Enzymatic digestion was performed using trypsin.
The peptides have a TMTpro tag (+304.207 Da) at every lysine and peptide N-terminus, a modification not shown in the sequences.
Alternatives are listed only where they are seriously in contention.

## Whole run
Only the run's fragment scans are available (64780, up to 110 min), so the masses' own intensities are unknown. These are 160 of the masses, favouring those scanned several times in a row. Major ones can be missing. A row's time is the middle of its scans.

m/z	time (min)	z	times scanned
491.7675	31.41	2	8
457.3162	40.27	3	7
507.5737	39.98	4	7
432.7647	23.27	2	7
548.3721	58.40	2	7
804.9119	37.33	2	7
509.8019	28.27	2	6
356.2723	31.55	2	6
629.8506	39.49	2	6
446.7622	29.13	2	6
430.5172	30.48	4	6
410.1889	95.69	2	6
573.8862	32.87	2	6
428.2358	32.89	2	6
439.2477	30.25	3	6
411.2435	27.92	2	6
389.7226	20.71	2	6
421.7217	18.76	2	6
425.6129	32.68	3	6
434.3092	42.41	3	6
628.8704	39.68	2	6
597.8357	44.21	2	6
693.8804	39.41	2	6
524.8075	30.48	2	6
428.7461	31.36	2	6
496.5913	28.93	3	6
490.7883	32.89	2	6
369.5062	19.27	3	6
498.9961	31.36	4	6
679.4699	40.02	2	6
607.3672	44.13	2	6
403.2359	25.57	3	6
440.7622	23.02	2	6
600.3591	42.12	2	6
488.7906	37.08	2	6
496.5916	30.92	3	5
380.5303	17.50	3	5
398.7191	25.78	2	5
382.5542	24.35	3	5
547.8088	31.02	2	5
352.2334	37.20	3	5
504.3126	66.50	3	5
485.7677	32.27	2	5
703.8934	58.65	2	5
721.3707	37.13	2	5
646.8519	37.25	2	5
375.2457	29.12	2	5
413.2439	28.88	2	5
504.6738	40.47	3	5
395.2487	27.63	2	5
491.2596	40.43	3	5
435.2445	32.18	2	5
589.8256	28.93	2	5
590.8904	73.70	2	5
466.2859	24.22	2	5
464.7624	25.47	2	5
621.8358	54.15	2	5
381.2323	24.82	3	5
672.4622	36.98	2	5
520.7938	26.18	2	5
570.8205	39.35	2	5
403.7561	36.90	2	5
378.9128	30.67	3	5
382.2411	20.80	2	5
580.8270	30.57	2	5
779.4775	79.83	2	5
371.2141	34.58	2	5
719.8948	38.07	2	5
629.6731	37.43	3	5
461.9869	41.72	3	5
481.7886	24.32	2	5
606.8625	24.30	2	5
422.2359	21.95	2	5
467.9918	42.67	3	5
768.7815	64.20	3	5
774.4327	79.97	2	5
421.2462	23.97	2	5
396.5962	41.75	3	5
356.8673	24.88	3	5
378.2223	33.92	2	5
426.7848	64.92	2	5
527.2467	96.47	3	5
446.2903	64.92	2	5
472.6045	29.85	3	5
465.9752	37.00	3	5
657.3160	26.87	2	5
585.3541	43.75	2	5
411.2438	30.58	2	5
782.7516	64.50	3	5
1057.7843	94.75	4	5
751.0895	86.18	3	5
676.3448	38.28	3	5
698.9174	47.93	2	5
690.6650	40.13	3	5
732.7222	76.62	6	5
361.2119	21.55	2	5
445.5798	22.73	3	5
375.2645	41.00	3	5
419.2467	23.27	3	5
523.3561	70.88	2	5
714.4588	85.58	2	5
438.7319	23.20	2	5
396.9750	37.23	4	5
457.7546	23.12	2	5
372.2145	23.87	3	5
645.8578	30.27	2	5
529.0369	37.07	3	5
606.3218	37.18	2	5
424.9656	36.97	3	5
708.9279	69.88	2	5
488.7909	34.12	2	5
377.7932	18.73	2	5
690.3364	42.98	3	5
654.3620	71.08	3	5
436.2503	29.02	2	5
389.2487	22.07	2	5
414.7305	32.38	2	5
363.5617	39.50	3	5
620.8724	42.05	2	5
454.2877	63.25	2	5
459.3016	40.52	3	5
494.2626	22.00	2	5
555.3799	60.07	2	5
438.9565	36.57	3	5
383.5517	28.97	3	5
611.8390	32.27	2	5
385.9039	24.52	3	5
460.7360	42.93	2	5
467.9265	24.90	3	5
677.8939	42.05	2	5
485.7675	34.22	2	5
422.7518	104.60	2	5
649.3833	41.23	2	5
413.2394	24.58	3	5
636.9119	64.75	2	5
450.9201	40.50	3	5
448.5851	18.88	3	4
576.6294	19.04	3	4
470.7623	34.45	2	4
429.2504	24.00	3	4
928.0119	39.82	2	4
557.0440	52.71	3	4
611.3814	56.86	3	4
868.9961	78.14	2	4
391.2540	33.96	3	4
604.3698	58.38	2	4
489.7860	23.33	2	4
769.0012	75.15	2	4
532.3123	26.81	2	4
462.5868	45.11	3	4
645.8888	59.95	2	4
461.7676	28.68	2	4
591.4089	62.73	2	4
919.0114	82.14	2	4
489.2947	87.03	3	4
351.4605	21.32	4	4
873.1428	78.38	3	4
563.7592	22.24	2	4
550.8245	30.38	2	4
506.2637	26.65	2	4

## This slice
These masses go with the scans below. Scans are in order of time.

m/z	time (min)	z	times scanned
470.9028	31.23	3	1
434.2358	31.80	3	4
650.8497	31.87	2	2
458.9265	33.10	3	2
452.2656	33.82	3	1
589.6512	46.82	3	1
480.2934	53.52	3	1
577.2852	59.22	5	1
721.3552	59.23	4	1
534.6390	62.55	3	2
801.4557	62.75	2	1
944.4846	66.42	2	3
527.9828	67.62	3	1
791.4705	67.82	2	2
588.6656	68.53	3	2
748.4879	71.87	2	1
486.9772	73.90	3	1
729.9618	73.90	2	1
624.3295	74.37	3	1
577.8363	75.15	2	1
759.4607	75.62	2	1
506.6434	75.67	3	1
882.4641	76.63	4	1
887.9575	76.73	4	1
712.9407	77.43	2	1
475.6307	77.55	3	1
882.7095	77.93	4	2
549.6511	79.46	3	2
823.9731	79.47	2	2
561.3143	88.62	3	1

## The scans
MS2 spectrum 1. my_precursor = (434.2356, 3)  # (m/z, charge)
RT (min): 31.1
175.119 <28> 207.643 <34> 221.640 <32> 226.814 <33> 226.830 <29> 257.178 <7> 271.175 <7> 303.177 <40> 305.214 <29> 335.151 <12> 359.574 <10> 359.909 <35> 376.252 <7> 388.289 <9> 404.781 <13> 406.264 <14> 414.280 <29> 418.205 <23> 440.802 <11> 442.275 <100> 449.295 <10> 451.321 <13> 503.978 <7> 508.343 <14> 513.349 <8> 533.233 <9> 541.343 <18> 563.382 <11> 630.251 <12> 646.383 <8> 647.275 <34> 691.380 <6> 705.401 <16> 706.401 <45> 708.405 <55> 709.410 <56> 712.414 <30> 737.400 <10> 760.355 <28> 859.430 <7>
Identified fragments:
y1	175.119
b1(2+)	221.640
b2(2+)	271.175
y3	303.177
whole tag	305.214
a1	414.280
y4	418.205
b1	442.275
a2	513.349
y5	533.233
b2	541.343
y6-NH3	630.251
y6	647.275
y7	760.355
y8	859.430
Match: HVLNDN(+0.98)AGR
P(correct): 0.99

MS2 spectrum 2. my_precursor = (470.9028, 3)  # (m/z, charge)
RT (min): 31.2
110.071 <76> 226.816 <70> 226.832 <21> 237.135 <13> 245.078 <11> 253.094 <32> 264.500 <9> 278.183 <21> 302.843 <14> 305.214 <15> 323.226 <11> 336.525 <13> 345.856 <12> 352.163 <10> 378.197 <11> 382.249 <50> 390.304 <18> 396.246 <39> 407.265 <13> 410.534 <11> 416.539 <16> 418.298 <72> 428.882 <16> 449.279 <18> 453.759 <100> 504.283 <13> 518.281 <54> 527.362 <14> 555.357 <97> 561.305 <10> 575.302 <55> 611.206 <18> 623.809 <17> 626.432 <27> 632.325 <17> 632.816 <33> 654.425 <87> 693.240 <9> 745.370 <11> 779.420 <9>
Identified fragments:
immonium H	110.071
int(HV)	237.135
y2-NH3	245.078
y6(3+)	253.094
b2(2+)	278.183
whole tag	305.214
int(VHD)	352.163
a1	390.304
b4(2+)	396.246
b1	418.298
b5(2+)	453.759
b6(2+)	518.281
a2	527.362
b2	555.357
b7(2+)	575.302
b8-NH3(2+)	623.809
a3	626.432
b8(2+)	632.325
b3	654.425
Match: LHVHDENNE
P(correct): 0.99

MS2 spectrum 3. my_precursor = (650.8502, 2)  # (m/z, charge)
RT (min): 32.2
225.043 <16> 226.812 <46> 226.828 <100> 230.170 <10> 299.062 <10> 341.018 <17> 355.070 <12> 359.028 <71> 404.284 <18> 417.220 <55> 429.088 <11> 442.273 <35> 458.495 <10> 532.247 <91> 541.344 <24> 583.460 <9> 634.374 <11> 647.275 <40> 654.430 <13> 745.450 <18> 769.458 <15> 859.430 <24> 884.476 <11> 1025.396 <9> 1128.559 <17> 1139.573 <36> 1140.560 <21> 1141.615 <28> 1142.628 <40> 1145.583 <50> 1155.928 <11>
The same neutral mass as scan 1, in a different charge state. A modification may sit on another residue here, which would move the fragments between the two sites. Recurring here: that scan's b1, b2, y6 and y8.
Identified fragments:
y4	417.220
b1	442.273
y5	532.247
b2	541.344
y6	647.275
b3	654.430
b4	769.458
y8	859.430
b5	884.476
Match: HVLN(+0.98)DNAGR
P(correct): 0.99

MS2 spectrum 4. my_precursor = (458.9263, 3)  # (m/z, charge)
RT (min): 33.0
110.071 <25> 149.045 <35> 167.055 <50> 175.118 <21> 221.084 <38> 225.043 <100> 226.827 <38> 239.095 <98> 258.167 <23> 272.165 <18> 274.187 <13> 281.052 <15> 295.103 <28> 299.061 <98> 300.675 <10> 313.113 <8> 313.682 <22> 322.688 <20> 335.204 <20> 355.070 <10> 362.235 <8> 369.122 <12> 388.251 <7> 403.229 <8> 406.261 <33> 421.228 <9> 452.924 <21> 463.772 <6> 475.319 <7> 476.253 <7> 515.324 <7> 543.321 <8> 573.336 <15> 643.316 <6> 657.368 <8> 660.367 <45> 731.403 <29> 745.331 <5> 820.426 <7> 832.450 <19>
Identified fragments:
immonium H	110.071
y1	175.118
b2(2+)	272.165
b3-H2O(2+)	313.682
b3(2+)	322.688
y3	403.229
b1	406.261
b6-H2O(2+)	421.228
precursor-H2O(3+)	452.924
y9-H2O(2+)	476.253
a2	515.324
b2	543.321
y5	573.336
y6	660.367
y7	731.403
y8	832.450
Match: THTASGLVER
P(correct): 0.99

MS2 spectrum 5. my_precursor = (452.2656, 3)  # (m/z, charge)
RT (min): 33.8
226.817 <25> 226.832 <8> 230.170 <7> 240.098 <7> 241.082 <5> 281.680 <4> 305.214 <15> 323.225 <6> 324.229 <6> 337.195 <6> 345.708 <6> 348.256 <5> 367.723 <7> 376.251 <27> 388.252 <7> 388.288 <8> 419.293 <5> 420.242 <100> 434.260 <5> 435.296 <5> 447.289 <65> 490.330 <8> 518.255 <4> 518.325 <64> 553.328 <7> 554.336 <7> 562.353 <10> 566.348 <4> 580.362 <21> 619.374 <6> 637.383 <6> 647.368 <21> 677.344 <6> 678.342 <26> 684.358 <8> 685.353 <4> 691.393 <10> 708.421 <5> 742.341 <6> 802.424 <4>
Identified fragments:
y2-H2O(2+)	281.680
whole tag	305.214
y3-H2O(2+)	345.708
a1	348.256
b1	376.251
a2	419.293
b2	447.289
a3	490.330
b3	518.325
y2-H2O	562.353
y2	580.362
a4	619.374
b4	647.368
y3-NH3	691.393
y3	708.421
Match: AAAEQEK
P(correct): 0.95

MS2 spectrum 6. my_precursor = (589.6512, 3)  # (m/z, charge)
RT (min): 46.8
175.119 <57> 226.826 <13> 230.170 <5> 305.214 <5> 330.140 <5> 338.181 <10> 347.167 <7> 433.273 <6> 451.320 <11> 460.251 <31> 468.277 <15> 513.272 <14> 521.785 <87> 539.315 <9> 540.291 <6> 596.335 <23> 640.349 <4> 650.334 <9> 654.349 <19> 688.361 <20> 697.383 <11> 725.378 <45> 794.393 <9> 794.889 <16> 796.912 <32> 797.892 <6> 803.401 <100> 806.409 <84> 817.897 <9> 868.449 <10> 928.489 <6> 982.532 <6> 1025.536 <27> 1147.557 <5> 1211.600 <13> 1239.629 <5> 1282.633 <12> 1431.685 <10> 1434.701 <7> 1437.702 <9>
Identified fragments:
y1	175.119
whole tag	305.214
y3-NH3	330.140
y3	347.167
y4	460.251
b1	468.277
y9-NH3(2+)	513.272
y9(2+)	521.785
b2	539.315
b7(2+)	540.291
b3	596.335
y12(2+)	650.334
b9(2+)	654.349
y6	688.361
a4	697.383
b4	725.378
b12(2+)	796.912
y8-NH3	928.489
y9-NH3	1025.536
y11-NH3	1211.600
y12-NH3	1282.633
Match: YAGEPTRVEIGDR
P(correct): 0.99

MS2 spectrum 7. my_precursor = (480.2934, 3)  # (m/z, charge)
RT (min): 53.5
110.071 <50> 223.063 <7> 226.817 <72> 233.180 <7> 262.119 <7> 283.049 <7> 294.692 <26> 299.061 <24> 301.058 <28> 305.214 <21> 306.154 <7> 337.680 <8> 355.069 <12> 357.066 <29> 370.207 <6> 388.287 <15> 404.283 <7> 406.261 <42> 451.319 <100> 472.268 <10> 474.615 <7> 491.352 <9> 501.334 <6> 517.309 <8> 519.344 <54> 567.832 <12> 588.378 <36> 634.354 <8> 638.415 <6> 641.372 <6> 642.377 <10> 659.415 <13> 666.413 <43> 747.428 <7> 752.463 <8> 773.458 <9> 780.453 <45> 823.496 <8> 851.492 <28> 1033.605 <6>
Identified fragments:
immonium H	110.071
int(FN)	262.119
y2(2+)	294.692
whole tag	305.214
b1	406.261
y1	451.319
precursor-NH3(3+)	474.615
a2	491.352
b2-H2O	501.334
y6(2+)	517.309
b2	519.344
y2	588.378
a3	638.415
y3	659.415
b3	666.413
a4	752.463
y4	773.458
b4	780.453
a5	823.496
b5	851.492
y6	1033.605
Match: TIFNAHK
P(correct): 0.99

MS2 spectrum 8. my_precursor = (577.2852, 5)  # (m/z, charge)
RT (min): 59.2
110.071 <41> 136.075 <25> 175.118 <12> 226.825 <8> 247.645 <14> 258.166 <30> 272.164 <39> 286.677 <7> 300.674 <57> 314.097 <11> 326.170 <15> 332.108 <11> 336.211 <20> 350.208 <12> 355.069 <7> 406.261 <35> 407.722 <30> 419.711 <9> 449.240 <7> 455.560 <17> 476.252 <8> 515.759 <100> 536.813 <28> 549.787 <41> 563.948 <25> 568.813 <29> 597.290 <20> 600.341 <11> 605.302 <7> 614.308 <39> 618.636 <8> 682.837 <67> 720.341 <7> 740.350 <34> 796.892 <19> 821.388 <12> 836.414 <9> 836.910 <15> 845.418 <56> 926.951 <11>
Identified fragments:
immonium H	110.071
immonium Y	136.075
y1	175.118
y3(2+)	247.645
b2(2+)	272.164
b3(2+)	300.674
int(DTD-H2O)	314.097
int(PLD)	326.170
int(DTD)	332.108
b4(2+)	350.208
b1	406.261
b5(2+)	407.722
y7(2+)	419.711
b6-H2O(2+)	449.240
y11(3+)	455.560
y8(2+)	476.252
b7(2+)	515.759
y9(2+)	549.787
y14(3+)	563.948
b8(2+)	597.290
b3	600.341
y10-H2O(2+)	605.302
y10(2+)	614.308
y11(2+)	682.837
y6-NH3	720.341
y12(2+)	740.350
y13(2+)	796.892
y7-NH3	821.388
y14-H2O(2+)	836.414
y14-NH3(2+)	836.910
y14(2+)	845.418
y15(2+)	926.951
Match: THGVDTDYPLDHEFITGGEYRR
P(correct): 0.99

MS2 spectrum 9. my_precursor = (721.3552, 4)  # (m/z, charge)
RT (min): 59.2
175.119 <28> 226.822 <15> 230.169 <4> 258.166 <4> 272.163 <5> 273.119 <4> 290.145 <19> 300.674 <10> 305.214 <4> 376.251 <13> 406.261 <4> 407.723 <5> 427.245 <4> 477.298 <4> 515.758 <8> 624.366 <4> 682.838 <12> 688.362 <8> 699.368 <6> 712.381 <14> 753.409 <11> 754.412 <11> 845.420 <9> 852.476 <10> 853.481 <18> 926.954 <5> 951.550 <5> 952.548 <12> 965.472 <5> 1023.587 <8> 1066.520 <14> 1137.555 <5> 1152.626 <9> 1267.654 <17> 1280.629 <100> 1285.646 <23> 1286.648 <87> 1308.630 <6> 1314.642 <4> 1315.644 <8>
The same neutral mass as scan 8, in a different charge state and at about the same time. Shared peaks include scan 8's b2(2+), b3(2+), b5(2+), b7(2+), y1, y11(2+), y14(2+) and y15(2+).
Identified fragments:
y1	175.119
b2(2+)	272.163
b3(2+)	300.674
whole tag	305.214
b1	406.261
b5(2+)	407.723
b7(2+)	515.758
y11(2+)	682.838
y14(2+)	845.420
y15(2+)	926.954
Match: THGVDTDYPLDHEFITGGEYRR
P(correct): 0.90
Likely also present: ATFEVVAEDR, 2+, precursor 720.89. Ions: y2 290.145, b2 477.298, b3 624.366, y6 688.362, b4 753.409, b5 852.476, b6 951.550

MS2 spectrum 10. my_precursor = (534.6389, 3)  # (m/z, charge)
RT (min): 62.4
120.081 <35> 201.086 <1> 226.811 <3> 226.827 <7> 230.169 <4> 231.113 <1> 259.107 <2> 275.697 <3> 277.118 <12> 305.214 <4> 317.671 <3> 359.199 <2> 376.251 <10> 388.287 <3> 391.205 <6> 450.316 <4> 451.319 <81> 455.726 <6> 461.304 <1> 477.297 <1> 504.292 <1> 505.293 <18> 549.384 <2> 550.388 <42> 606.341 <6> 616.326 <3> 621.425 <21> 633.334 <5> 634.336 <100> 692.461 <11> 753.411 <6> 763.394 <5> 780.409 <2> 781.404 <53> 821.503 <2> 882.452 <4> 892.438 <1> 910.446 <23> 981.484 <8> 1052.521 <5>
Identified fragments:
immonium F	120.081
int(EA)	201.086
int(EF-H2O)	259.107
y2(2+)	275.697
int(EF)	277.118
whole tag	305.214
b1	376.251
y1	451.319
a2	477.297
b2	505.293
y2	550.388
a3	606.341
b3-H2O	616.326
y3	621.425
b3	634.336
y4	692.461
a4	753.411
b4-H2O	763.394
b4	781.404
y5	821.503
a5	882.452
b5-H2O	892.438
b5	910.446
b6	981.484
b7	1052.521
Match: AEEFEAAVK
P(correct): 0.99

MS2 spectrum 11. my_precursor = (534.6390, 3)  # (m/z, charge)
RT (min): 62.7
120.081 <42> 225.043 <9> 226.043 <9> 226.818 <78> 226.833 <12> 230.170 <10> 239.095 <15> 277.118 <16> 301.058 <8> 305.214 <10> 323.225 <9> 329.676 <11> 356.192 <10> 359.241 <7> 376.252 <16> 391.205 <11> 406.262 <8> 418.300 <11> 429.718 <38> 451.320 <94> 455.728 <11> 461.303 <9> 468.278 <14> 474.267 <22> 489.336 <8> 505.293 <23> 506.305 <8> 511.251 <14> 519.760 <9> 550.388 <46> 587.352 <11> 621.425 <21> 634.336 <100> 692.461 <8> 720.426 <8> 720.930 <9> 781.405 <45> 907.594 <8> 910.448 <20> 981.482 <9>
Same precursor as scan 10 and at about the same time. Recurring here: scan 10's b3, b4, b5, b6, y1, y2, y3 and y4.
Identified fragments:
immonium F	120.081
int(EF)	277.118
whole tag	305.214
b1	376.252
y1	451.320
b2	505.293
y2	550.388
y3	621.425
b3	634.336
y4	692.461
b4	781.405
b5	910.448
b6	981.482
Match: AEEFEAAVK
P(correct): 0.99

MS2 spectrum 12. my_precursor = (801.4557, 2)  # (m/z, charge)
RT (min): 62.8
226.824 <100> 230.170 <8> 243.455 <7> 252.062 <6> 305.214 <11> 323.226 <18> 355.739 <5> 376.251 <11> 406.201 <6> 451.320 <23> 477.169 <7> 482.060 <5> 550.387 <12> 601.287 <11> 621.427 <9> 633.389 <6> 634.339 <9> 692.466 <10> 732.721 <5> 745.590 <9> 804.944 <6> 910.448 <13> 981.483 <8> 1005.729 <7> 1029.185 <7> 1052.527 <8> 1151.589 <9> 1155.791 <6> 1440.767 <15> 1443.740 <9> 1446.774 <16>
The same neutral mass as scan 11, in a different charge state and at about the same time. Recurring here: scan 11's b1, b3, b5, b6, y1, y2, y3 and y4.
Identified fragments:
whole tag	305.214
b1	376.251
y1	451.320
y2	550.387
y3	621.427
b3	634.339
y4	692.466
b5	910.448
b6	981.483
b7	1052.527
b8	1151.589
Match: AEEFEAAVK
P(correct): 0.99

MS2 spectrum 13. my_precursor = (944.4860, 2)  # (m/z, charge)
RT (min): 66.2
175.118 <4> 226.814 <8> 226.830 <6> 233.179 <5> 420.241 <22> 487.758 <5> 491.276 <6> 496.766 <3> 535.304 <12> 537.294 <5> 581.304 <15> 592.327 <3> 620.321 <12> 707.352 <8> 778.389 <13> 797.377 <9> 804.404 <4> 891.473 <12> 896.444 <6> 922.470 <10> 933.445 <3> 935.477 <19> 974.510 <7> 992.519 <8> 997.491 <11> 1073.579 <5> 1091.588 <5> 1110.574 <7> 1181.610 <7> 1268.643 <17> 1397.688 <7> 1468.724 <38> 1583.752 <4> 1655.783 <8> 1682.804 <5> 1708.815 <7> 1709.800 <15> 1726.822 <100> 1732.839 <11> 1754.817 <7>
Identified fragments:
y1	175.118
b1	420.241
b2	491.276
y5	581.304
a3	592.327
b3	620.321
b4	707.352
b5	778.389
y7	797.377
b6	891.473
y8	896.444
precursor-H2O(2+)	935.477
b7-H2O	974.510
b7	992.519
y9	997.491
b8-H2O	1073.579
b8	1091.588
y10	1110.574
y11	1181.610
y12	1268.643
y13	1397.688
y14	1468.724
Match: DAQ(+0.98)SALTVSETTFGR
P(correct): 0.99

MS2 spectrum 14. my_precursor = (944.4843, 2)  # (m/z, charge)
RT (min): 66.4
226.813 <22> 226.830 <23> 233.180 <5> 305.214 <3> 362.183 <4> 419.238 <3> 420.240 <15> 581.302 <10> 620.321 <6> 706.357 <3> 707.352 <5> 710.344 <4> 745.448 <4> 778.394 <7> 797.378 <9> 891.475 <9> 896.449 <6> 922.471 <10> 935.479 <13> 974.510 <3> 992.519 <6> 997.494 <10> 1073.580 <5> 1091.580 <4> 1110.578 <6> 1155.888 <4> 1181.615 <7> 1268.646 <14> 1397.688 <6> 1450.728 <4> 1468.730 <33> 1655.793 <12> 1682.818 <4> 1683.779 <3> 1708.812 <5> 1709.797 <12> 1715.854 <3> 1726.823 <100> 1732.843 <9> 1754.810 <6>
The same precursor as scan 13 and at about the same time. Shared peaks include scan 13's y7, y8, y9, y10, y11, y12, y13 and y14.
Identified fragments:
whole tag	305.214
y3-NH3	362.183
b1	420.240
y5	581.302
b3	620.321
b4	707.352
y6	710.344
b5	778.394
y7	797.378
b6	891.475
y8	896.449
precursor-H2O(2+)	935.479
b7-H2O	974.510
b7	992.519
y9	997.494
b8-H2O	1073.580
b8	1091.580
y10	1110.578
y11	1181.615
y12	1268.646
y13	1397.688
y14-H2O	1450.728
y14	1468.730
Match: DAQ(+0.98)SALTVSETTFGR
P(correct): 0.99

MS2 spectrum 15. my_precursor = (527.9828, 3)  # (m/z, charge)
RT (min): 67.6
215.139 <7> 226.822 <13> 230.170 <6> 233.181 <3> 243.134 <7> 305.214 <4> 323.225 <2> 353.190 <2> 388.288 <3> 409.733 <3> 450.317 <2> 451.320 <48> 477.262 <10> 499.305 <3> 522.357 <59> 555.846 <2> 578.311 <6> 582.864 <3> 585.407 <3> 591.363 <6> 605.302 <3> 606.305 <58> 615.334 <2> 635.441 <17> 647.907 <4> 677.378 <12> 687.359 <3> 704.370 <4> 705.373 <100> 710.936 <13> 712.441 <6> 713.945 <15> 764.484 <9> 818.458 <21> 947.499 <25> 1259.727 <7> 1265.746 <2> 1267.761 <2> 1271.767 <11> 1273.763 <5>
Identified fragments:
int(IE-CO)	215.139
int(IE)	243.134
whole tag	305.214
y1	451.320
b2	477.262
y2	522.357
a3	578.311
b3	606.305
y3	635.441
a4	677.378
b4-H2O	687.359
b4	705.373
y4	764.484
b5	818.458
b6	947.499
Match: GDEVIELAK
P(correct): 0.99

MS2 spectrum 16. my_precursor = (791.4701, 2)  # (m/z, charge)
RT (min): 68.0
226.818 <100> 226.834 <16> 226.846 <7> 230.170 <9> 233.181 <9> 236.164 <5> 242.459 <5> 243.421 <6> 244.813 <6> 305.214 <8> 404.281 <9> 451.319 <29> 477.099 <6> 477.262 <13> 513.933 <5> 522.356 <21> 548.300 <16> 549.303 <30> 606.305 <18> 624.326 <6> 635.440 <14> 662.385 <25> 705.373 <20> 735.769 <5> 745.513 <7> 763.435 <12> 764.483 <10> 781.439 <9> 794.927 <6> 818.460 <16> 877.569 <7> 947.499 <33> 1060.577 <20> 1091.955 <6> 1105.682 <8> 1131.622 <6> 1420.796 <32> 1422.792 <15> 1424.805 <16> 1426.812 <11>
Same neutral mass as scan 15, in a different charge state and at about the same time. The peaks in common include that scan's b3, b4, b5, b6, y1, y2, y3 and y4.
Identified fragments:
whole tag	305.214
y1	451.319
b2	477.262
y2	522.356
b3	606.305
y3	635.440
b4	705.373
y4	764.483
b5	818.460
y5	877.569
b6	947.499
b7	1060.577
y7	1105.682
b8	1131.622
Match: GDEVIELAK
P(correct): 0.99

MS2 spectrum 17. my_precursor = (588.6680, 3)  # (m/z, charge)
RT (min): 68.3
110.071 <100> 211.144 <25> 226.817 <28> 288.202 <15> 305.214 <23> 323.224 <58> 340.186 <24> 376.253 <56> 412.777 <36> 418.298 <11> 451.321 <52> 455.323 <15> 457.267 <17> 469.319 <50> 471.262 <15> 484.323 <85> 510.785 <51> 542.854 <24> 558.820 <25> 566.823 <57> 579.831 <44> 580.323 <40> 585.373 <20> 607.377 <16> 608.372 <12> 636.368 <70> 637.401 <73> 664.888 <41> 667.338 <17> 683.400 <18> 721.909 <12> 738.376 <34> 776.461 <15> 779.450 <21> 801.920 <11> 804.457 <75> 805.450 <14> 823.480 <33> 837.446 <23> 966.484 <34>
Identified fragments:
immonium H	110.071
whole tag	305.214
b1	376.253
y1	451.321
b6(2+)	471.262
a3	608.372
b3	636.368
y2	637.401
a5	776.461
b5	804.457
y3	823.480
Match: APYPAHWWK
P(correct): 0.99

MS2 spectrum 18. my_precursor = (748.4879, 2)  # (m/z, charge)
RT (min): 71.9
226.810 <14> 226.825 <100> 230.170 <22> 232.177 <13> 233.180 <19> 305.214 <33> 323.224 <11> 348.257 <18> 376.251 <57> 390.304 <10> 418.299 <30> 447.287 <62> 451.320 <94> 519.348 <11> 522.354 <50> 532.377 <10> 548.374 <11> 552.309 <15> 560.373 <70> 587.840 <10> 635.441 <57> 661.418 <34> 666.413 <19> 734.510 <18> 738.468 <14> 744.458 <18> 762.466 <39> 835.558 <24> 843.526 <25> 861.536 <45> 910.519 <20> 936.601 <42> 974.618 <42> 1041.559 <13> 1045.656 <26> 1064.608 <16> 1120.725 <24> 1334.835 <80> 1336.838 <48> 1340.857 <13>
Identified fragments:
whole tag	305.214
a1	348.257
b1	376.251
b2	447.287
y1	451.320
y2	522.354
a3	532.377
b3	560.373
y3	635.441
b4	661.418
y4	734.510
b5-H2O	744.458
b5	762.466
y5	835.558
b6-H2O	843.526
b6	861.536
y6	936.601
b7	974.618
b8	1045.656
y8	1120.725
Match: AAITTVLAK
P(correct): 0.99

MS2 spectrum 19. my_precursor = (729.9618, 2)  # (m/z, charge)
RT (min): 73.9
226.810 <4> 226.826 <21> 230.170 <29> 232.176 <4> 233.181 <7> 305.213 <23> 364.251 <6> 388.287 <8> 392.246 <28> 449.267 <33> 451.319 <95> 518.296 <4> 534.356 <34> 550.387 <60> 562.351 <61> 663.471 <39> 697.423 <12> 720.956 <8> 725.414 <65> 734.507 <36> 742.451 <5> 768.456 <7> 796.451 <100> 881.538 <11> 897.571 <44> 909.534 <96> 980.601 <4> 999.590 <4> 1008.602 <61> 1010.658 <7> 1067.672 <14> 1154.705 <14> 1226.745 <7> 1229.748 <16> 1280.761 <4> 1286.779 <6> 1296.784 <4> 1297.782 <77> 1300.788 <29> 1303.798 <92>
Identified fragments:
whole tag	305.213
a1	364.251
b1	392.246
b2	449.267
y1	451.319
a3	534.356
y2	550.387
b3	562.351
y3	663.471
a4	697.423
precursor-H2O(2+)	720.956
b4	725.414
y4	734.507
a5	768.456
b5	796.451
a6	881.538
y5	897.571
b6	909.534
a7	980.601
b7	1008.602
y6	1010.658
y7	1067.672
Match: SGIYALVK
P(correct): 0.99

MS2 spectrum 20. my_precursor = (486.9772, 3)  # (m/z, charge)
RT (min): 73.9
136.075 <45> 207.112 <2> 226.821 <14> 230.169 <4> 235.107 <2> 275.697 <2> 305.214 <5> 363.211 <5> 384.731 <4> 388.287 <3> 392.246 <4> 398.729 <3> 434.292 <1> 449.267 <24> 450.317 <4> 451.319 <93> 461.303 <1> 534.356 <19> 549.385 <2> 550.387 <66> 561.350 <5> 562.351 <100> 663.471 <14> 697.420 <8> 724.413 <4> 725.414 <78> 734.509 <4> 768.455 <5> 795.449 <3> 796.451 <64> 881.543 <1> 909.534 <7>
Same neutral mass as scan 19, in a different charge state and at about the same time. Recurring here: scan 19's b3, b4, b5, b6, y1, y2, y3 and y4.
Identified fragments:
immonium Y	136.075
int(YA-CO)	207.112
int(YA)	235.107
y2(2+)	275.697
whole tag	305.214
b1	392.246
y1-NH3	434.292
b2	449.267
y1	451.319
a3	534.356
y2	550.387
b3	562.351
y3	663.471
a4	697.420
b4	725.414
y4	734.509
a5	768.455
b5	796.451
a6	881.543
b6	909.534
Match: SGIYALVK
P(correct): 0.99

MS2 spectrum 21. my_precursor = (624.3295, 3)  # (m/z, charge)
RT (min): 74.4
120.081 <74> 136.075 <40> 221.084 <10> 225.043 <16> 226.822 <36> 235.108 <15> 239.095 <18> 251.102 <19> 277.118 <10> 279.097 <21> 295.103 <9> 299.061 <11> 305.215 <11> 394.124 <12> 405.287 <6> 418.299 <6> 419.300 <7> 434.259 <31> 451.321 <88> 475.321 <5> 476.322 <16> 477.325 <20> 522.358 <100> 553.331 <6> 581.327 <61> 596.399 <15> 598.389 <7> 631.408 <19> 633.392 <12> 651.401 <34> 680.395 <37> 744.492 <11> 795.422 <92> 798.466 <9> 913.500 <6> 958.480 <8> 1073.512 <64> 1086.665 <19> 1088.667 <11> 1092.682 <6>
Identified fragments:
immonium F	120.081
immonium Y	136.075
int(DY-CO)	251.102
int(FE)	277.118
int(DY)	279.097
whole tag	305.215
int(DYD)	394.124
b1	434.259
y1	451.321
y2	522.358
a2	553.331
b2	581.327
y3-H2O	633.392
y3	651.401
b3	680.395
b4	795.422
y4	798.466
y5	913.500
b5	958.480
b6	1073.512
Match: EFVDYDFEAK
P(correct): 0.99

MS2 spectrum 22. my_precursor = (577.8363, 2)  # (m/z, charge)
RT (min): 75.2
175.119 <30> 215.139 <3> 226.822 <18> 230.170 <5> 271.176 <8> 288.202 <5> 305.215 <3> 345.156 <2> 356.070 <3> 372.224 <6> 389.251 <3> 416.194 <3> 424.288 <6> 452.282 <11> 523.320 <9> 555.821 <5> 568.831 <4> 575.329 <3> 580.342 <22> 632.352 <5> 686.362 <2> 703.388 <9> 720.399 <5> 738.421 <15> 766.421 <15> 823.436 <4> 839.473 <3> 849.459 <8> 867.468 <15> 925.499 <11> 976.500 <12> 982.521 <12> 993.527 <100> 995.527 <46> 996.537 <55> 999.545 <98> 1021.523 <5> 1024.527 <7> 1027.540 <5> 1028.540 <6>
Identified fragments:
y1	175.119
y2-NH3	271.176
y2	288.202
whole tag	305.215
int(GWT)	345.156
y3-NH3	372.224
y3	389.251
int(AGWT)	416.194
a1	424.288
b1	452.282
b2	523.320
precursor-H2O(2+)	568.831
y4	575.329
b3	580.342
y5	632.352
y6-NH3	686.362
y6	703.388
a4	738.421
b4	766.421
a5	839.473
b5-H2O	849.459
b5	867.468
Match: FAGWTLR
P(correct): 0.99

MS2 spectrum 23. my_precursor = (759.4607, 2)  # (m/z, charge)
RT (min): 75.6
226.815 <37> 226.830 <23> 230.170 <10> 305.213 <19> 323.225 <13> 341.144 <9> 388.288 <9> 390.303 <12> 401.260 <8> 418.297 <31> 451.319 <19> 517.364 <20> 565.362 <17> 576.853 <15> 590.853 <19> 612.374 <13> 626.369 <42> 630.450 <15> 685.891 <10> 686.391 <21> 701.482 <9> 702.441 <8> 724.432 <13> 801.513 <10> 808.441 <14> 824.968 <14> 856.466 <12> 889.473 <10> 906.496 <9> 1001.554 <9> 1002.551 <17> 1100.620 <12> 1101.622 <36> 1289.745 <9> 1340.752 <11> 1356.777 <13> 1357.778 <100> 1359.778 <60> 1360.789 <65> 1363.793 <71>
Identified fragments:
whole tag	305.213
a1	390.303
b1	418.297
b2	517.364
b3	630.450
b4	701.482
y9	1001.554
y10	1100.620
Match: LVLANAQMVVR
P(correct): 0.90

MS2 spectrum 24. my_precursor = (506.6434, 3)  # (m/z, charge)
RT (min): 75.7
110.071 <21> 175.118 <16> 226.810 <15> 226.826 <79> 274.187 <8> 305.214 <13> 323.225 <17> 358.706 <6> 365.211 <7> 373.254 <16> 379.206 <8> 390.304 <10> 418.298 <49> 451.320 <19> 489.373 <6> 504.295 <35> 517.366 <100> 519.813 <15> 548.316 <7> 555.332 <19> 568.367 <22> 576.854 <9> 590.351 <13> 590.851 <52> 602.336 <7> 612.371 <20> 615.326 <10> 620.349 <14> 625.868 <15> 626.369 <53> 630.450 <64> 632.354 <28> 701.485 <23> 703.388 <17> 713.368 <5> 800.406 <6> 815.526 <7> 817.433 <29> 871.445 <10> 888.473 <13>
The same neutral mass as scan 23, in a different charge state and at about the same time. The peaks in common include that scan's b1, b2, b3 and b4.
Identified fragments:
y1	175.118
y2	274.187
whole tag	305.214
y3	373.254
a1	390.304
b1	418.298
a2	489.373
y4	504.295
b2	517.366
y5-NH3	615.326
b3	630.450
y5	632.354
b4	701.485
y6	703.388
y7-NH3	800.406
b5	815.526
y7	817.433
y8-NH3	871.445
y8	888.473
Match: LVLANAQMVVR
P(correct): 0.99

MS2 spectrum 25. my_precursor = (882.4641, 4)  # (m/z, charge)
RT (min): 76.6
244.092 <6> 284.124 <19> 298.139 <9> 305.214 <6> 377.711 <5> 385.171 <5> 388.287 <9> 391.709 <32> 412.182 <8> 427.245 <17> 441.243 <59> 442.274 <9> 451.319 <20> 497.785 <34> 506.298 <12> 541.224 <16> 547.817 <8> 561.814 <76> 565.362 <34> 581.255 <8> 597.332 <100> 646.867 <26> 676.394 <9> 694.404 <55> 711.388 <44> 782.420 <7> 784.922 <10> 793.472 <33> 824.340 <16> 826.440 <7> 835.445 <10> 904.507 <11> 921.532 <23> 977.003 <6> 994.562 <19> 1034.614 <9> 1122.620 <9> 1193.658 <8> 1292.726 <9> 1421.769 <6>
Identified fragments:
int(EN)	244.092
int(GPE)	284.124
int(PAE)	298.139
whole tag	305.214
int(TPAD)	385.171
b5(2+)	391.709
int(PAEN)	412.182
b6(2+)	441.243
b1	442.274
y1	451.319
b7(2+)	497.785
int(PAENE)	541.224
b8(2+)	561.814
y2	565.362
int(PADPAE)	581.255
b9(2+)	597.332
b10(2+)	646.867
y3-H2O	676.394
y3	694.404
b11(2+)	711.388
b12(2+)	784.922
y4	793.472
b13-H2O(2+)	826.440
b13(2+)	835.445
y5-NH3	904.507
y5	921.532
b16(2+)	977.003
b7	994.562
y6	1034.614
b8	1122.620
b9	1193.658
b10	1292.726
b11	1421.769
Match: HGGPEVLQAVEFTPADPAENEIQVENK
P(correct): 0.99

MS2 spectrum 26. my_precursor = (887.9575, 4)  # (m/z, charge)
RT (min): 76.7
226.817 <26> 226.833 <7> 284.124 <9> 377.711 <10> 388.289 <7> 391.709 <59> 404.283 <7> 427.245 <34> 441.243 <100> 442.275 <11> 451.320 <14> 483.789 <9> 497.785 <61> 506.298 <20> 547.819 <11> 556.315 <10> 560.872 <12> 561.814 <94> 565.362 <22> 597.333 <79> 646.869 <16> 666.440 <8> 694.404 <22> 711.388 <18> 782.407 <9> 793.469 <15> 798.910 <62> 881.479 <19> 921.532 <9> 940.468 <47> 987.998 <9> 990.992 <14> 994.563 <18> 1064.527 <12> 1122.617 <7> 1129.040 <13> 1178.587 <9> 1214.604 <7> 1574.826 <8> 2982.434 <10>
Relative to scan 25, the neutral mass is about 21.97 Da heavier. The peaks in common include that scan's b9(2+), b10(2+), b11(2+), y1, y2, y3, y4 and y5.
Identified fragments:
int(GPE)	284.124
b5(2+)	391.709
b6(2+)	441.243
b1	442.275
y1	451.320
b7(2+)	497.785
b3	556.315
b8(2+)	561.814
y2	565.362
b9(2+)	597.333
b10(2+)	646.869
y3	694.404
b11(2+)	711.388
b5	782.407
y4	793.469
y11(2+)	798.910
b6	881.479
y5	921.532
y14(2+)	940.468
y15(2+)	990.992
b7	994.563
y16(2+)	1064.527
b8	1122.617
y17(2+)	1129.040
y18(2+)	1178.587
Match: HGGPEVLQAVEFTPADPAENEIQVENK with a sodium ion in place of a proton (+21.982 Da); the site is not settled
P(correct): 0.90

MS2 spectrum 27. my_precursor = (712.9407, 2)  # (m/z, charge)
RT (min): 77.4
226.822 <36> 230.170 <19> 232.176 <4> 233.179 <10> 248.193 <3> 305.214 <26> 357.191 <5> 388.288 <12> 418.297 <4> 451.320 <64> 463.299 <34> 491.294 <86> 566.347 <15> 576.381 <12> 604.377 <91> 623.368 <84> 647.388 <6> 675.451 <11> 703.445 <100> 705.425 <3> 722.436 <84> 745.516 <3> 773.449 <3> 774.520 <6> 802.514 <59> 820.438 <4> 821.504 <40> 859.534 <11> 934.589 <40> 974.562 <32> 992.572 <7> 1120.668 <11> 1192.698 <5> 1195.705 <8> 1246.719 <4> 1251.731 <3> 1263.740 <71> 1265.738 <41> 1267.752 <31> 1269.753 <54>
Identified fragments:
whole tag	305.214
y1	451.320
a1	463.299
b1	491.294
y2	566.347
a2	576.381
b2	604.377
y3	623.368
a3	675.451
b3	703.445
y4	722.436
a4	774.520
b4	802.514
y5	821.504
b5	859.534
y6	934.589
b6	974.562
Match: WLVVGDK
P(correct): 0.99

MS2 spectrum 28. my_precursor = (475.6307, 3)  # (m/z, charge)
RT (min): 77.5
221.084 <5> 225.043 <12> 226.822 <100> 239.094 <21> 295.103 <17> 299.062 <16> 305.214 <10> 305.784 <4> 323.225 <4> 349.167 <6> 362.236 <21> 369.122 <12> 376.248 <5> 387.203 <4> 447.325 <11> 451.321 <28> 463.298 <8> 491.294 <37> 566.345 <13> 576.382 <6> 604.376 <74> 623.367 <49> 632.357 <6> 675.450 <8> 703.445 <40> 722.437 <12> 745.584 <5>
The same neutral mass as scan 27, in a different charge state and at about the same time. Recurring here: that scan's b1, b2, b3, y1, y2, y3 and y4.
Identified fragments:
whole tag	305.214
y1	451.321
a1	463.298
b1	491.294
y2	566.345
a2	576.382
b2	604.376
y3	623.367
a3	675.450
b3	703.445
y4	722.437
Match: WLVVGDK
P(correct): 0.99

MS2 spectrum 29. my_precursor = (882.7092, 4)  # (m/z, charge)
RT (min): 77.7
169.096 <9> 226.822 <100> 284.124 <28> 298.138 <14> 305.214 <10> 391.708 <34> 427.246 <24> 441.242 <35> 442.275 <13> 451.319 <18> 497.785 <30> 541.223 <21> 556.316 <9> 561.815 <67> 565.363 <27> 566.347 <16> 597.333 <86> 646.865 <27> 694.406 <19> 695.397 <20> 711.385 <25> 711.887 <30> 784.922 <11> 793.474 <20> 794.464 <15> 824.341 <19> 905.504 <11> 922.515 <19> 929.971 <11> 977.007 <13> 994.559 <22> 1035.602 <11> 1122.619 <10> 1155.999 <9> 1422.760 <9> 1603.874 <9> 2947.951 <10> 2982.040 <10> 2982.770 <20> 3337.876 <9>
Relative to scan 25, the neutral mass is about 0.98 Da heavier. Shared peaks include scan 25's b10(2+), b11(2+), b12(2+), b16(2+), y1, y2, y3 and y4. Moved by the same mass: scan 25's y5 to 922.515, y6 to 1035.602.
Identified fragments:
int(PA)	169.096
int(GPE)	284.124
int(PAE)	298.138
whole tag	305.214
b5(2+)	391.708
b6(2+)	441.242
b1	442.275
y1	451.319
b7(2+)	497.785
int(PAENE)	541.223
b3	556.316
b8(2+)	561.815
y2	565.363
b9(2+)	597.333
b10(2+)	646.865
y3	694.406
b11(2+)	711.385
b11(2+) isotope	711.887
b12(2+)	784.922
y4	793.474
y5	922.515
y14(2+)	929.971
b16(2+)	977.007
b7	994.559
y6	1035.602
b8	1122.619
Match: HGGPEVLQAVEFTPADPAENEIQ(+0.98)VENK
P(correct): 0.70
Lower-ranked matches: HGGPEVLQAVEFTPADPAENEIQVEN(+0.98)K (0.30)

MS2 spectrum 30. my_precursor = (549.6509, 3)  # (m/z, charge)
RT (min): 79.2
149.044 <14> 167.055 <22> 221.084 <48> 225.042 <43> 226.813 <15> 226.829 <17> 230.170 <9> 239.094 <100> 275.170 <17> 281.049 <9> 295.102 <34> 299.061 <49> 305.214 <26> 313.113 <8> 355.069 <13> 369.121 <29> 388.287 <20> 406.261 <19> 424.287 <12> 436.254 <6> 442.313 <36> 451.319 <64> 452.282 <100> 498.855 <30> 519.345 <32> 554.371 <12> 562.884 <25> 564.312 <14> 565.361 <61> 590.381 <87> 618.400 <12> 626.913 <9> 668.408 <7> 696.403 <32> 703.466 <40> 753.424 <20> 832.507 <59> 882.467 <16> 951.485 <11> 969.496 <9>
Identified fragments:
whole tag	305.214
a1	424.287
y1	451.319
b1	452.282
y2	565.361
a3	668.408
b3	696.403
b4	753.424
b5	882.467
b6-H2O	951.485
b6	969.496
Match: FPFGESLNK
P(correct): 0.99

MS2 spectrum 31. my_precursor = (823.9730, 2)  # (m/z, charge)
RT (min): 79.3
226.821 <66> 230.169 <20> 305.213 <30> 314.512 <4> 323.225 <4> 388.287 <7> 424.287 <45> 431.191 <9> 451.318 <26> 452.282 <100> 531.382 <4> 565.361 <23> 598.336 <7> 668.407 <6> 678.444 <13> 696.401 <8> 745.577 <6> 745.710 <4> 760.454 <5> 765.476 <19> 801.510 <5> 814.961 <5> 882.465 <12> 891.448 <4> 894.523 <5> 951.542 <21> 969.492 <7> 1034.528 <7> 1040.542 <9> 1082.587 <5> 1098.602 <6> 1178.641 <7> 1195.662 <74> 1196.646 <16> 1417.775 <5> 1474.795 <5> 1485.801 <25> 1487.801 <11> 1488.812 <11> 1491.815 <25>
The same neutral mass as scan 30, in a different charge state and at about the same time. The peaks in common include that scan's b1, b3, b5, b6, y1 and y2.
Identified fragments:
whole tag	305.213
a1	424.287
int(PFGE)	431.191
y1	451.318
b1	452.282
y2	565.361
y8(2+)	598.336
a3	668.407
y3	678.444
b3	696.401
y4	765.476
precursor-H2O(2+)	814.961
b5	882.465
y5	894.523
y6	951.542
b6	969.492
b7	1082.587
y7	1098.602
y8-NH3	1178.641
y8	1195.662
Match: FPFGESLNK
P(correct): 0.99

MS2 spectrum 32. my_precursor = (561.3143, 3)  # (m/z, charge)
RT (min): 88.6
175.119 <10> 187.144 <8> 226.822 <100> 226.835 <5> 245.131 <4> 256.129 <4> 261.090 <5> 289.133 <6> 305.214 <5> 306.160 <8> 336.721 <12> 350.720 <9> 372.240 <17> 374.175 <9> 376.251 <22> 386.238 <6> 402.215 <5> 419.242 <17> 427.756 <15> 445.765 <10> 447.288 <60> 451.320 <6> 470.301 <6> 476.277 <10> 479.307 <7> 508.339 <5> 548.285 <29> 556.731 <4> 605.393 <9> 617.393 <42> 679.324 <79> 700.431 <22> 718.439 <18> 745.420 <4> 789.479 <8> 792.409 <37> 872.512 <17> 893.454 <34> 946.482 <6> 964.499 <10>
Identified fragments:
y1	175.119
int(LM)	245.131
int(ME)	261.090
y2-NH3	289.133
whole tag	305.214
y2	306.160
int(LME)	374.175
b1	376.251
y3-NH3	402.215
y3	419.242
b2	447.288
y4	548.285
b4	617.393
y5	679.324
b5-H2O	700.431
b5	718.439
b6	789.479
y6	792.409
b7-H2O	872.512
y7	893.454
y8-H2O	946.482
y8	964.499
Match: AALGTATLMELMR
P(correct): 0.99

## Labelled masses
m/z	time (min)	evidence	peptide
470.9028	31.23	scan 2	LHVHDENNE
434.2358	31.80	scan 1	HVLNDN(+0.98)AGR
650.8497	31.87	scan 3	HVLN(+0.98)DNAGR
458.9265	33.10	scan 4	THTASGLVER
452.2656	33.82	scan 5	AAAEQEK
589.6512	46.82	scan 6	YAGEPTRVEIGDR
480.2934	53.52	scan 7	TIFNAHK
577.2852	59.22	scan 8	THGVDTDYPLDHEFITGGEYRR
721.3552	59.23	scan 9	THGVDTDYPLDHEFITGGEYRR
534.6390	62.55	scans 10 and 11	AEEFEAAVK
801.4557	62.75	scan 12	AEEFEAAVK
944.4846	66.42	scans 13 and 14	DAQ(+0.98)SALTVSETTFGR
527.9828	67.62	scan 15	GDEVIELAK
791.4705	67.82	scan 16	GDEVIELAK
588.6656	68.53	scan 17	APYPAHWWK
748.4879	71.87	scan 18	AAITTVLAK
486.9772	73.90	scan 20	SGIYALVK
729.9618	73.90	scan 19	SGIYALVK
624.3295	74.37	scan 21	EFVDYDFEAK
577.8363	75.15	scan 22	FAGWTLR
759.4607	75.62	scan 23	LVLANAQMVVR
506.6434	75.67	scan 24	LVLANAQMVVR
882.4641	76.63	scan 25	HGGPEVLQAVEFTPADPAENEIQVENK
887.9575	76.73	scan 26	HGGPEVLQAVEFTPADPAENEIQVENK with a sodium ion in place of a proton (+21.982 Da); the site is not settled
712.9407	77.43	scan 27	WLVVGDK
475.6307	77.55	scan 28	WLVVGDK
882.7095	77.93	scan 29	HGGPEVLQAVEFTPADPAENEIQ(+0.98)VENK (site uncertain)
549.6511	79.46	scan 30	FPFGESLNK
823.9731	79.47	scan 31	FPFGESLNK
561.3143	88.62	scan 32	AALGTATLMELMR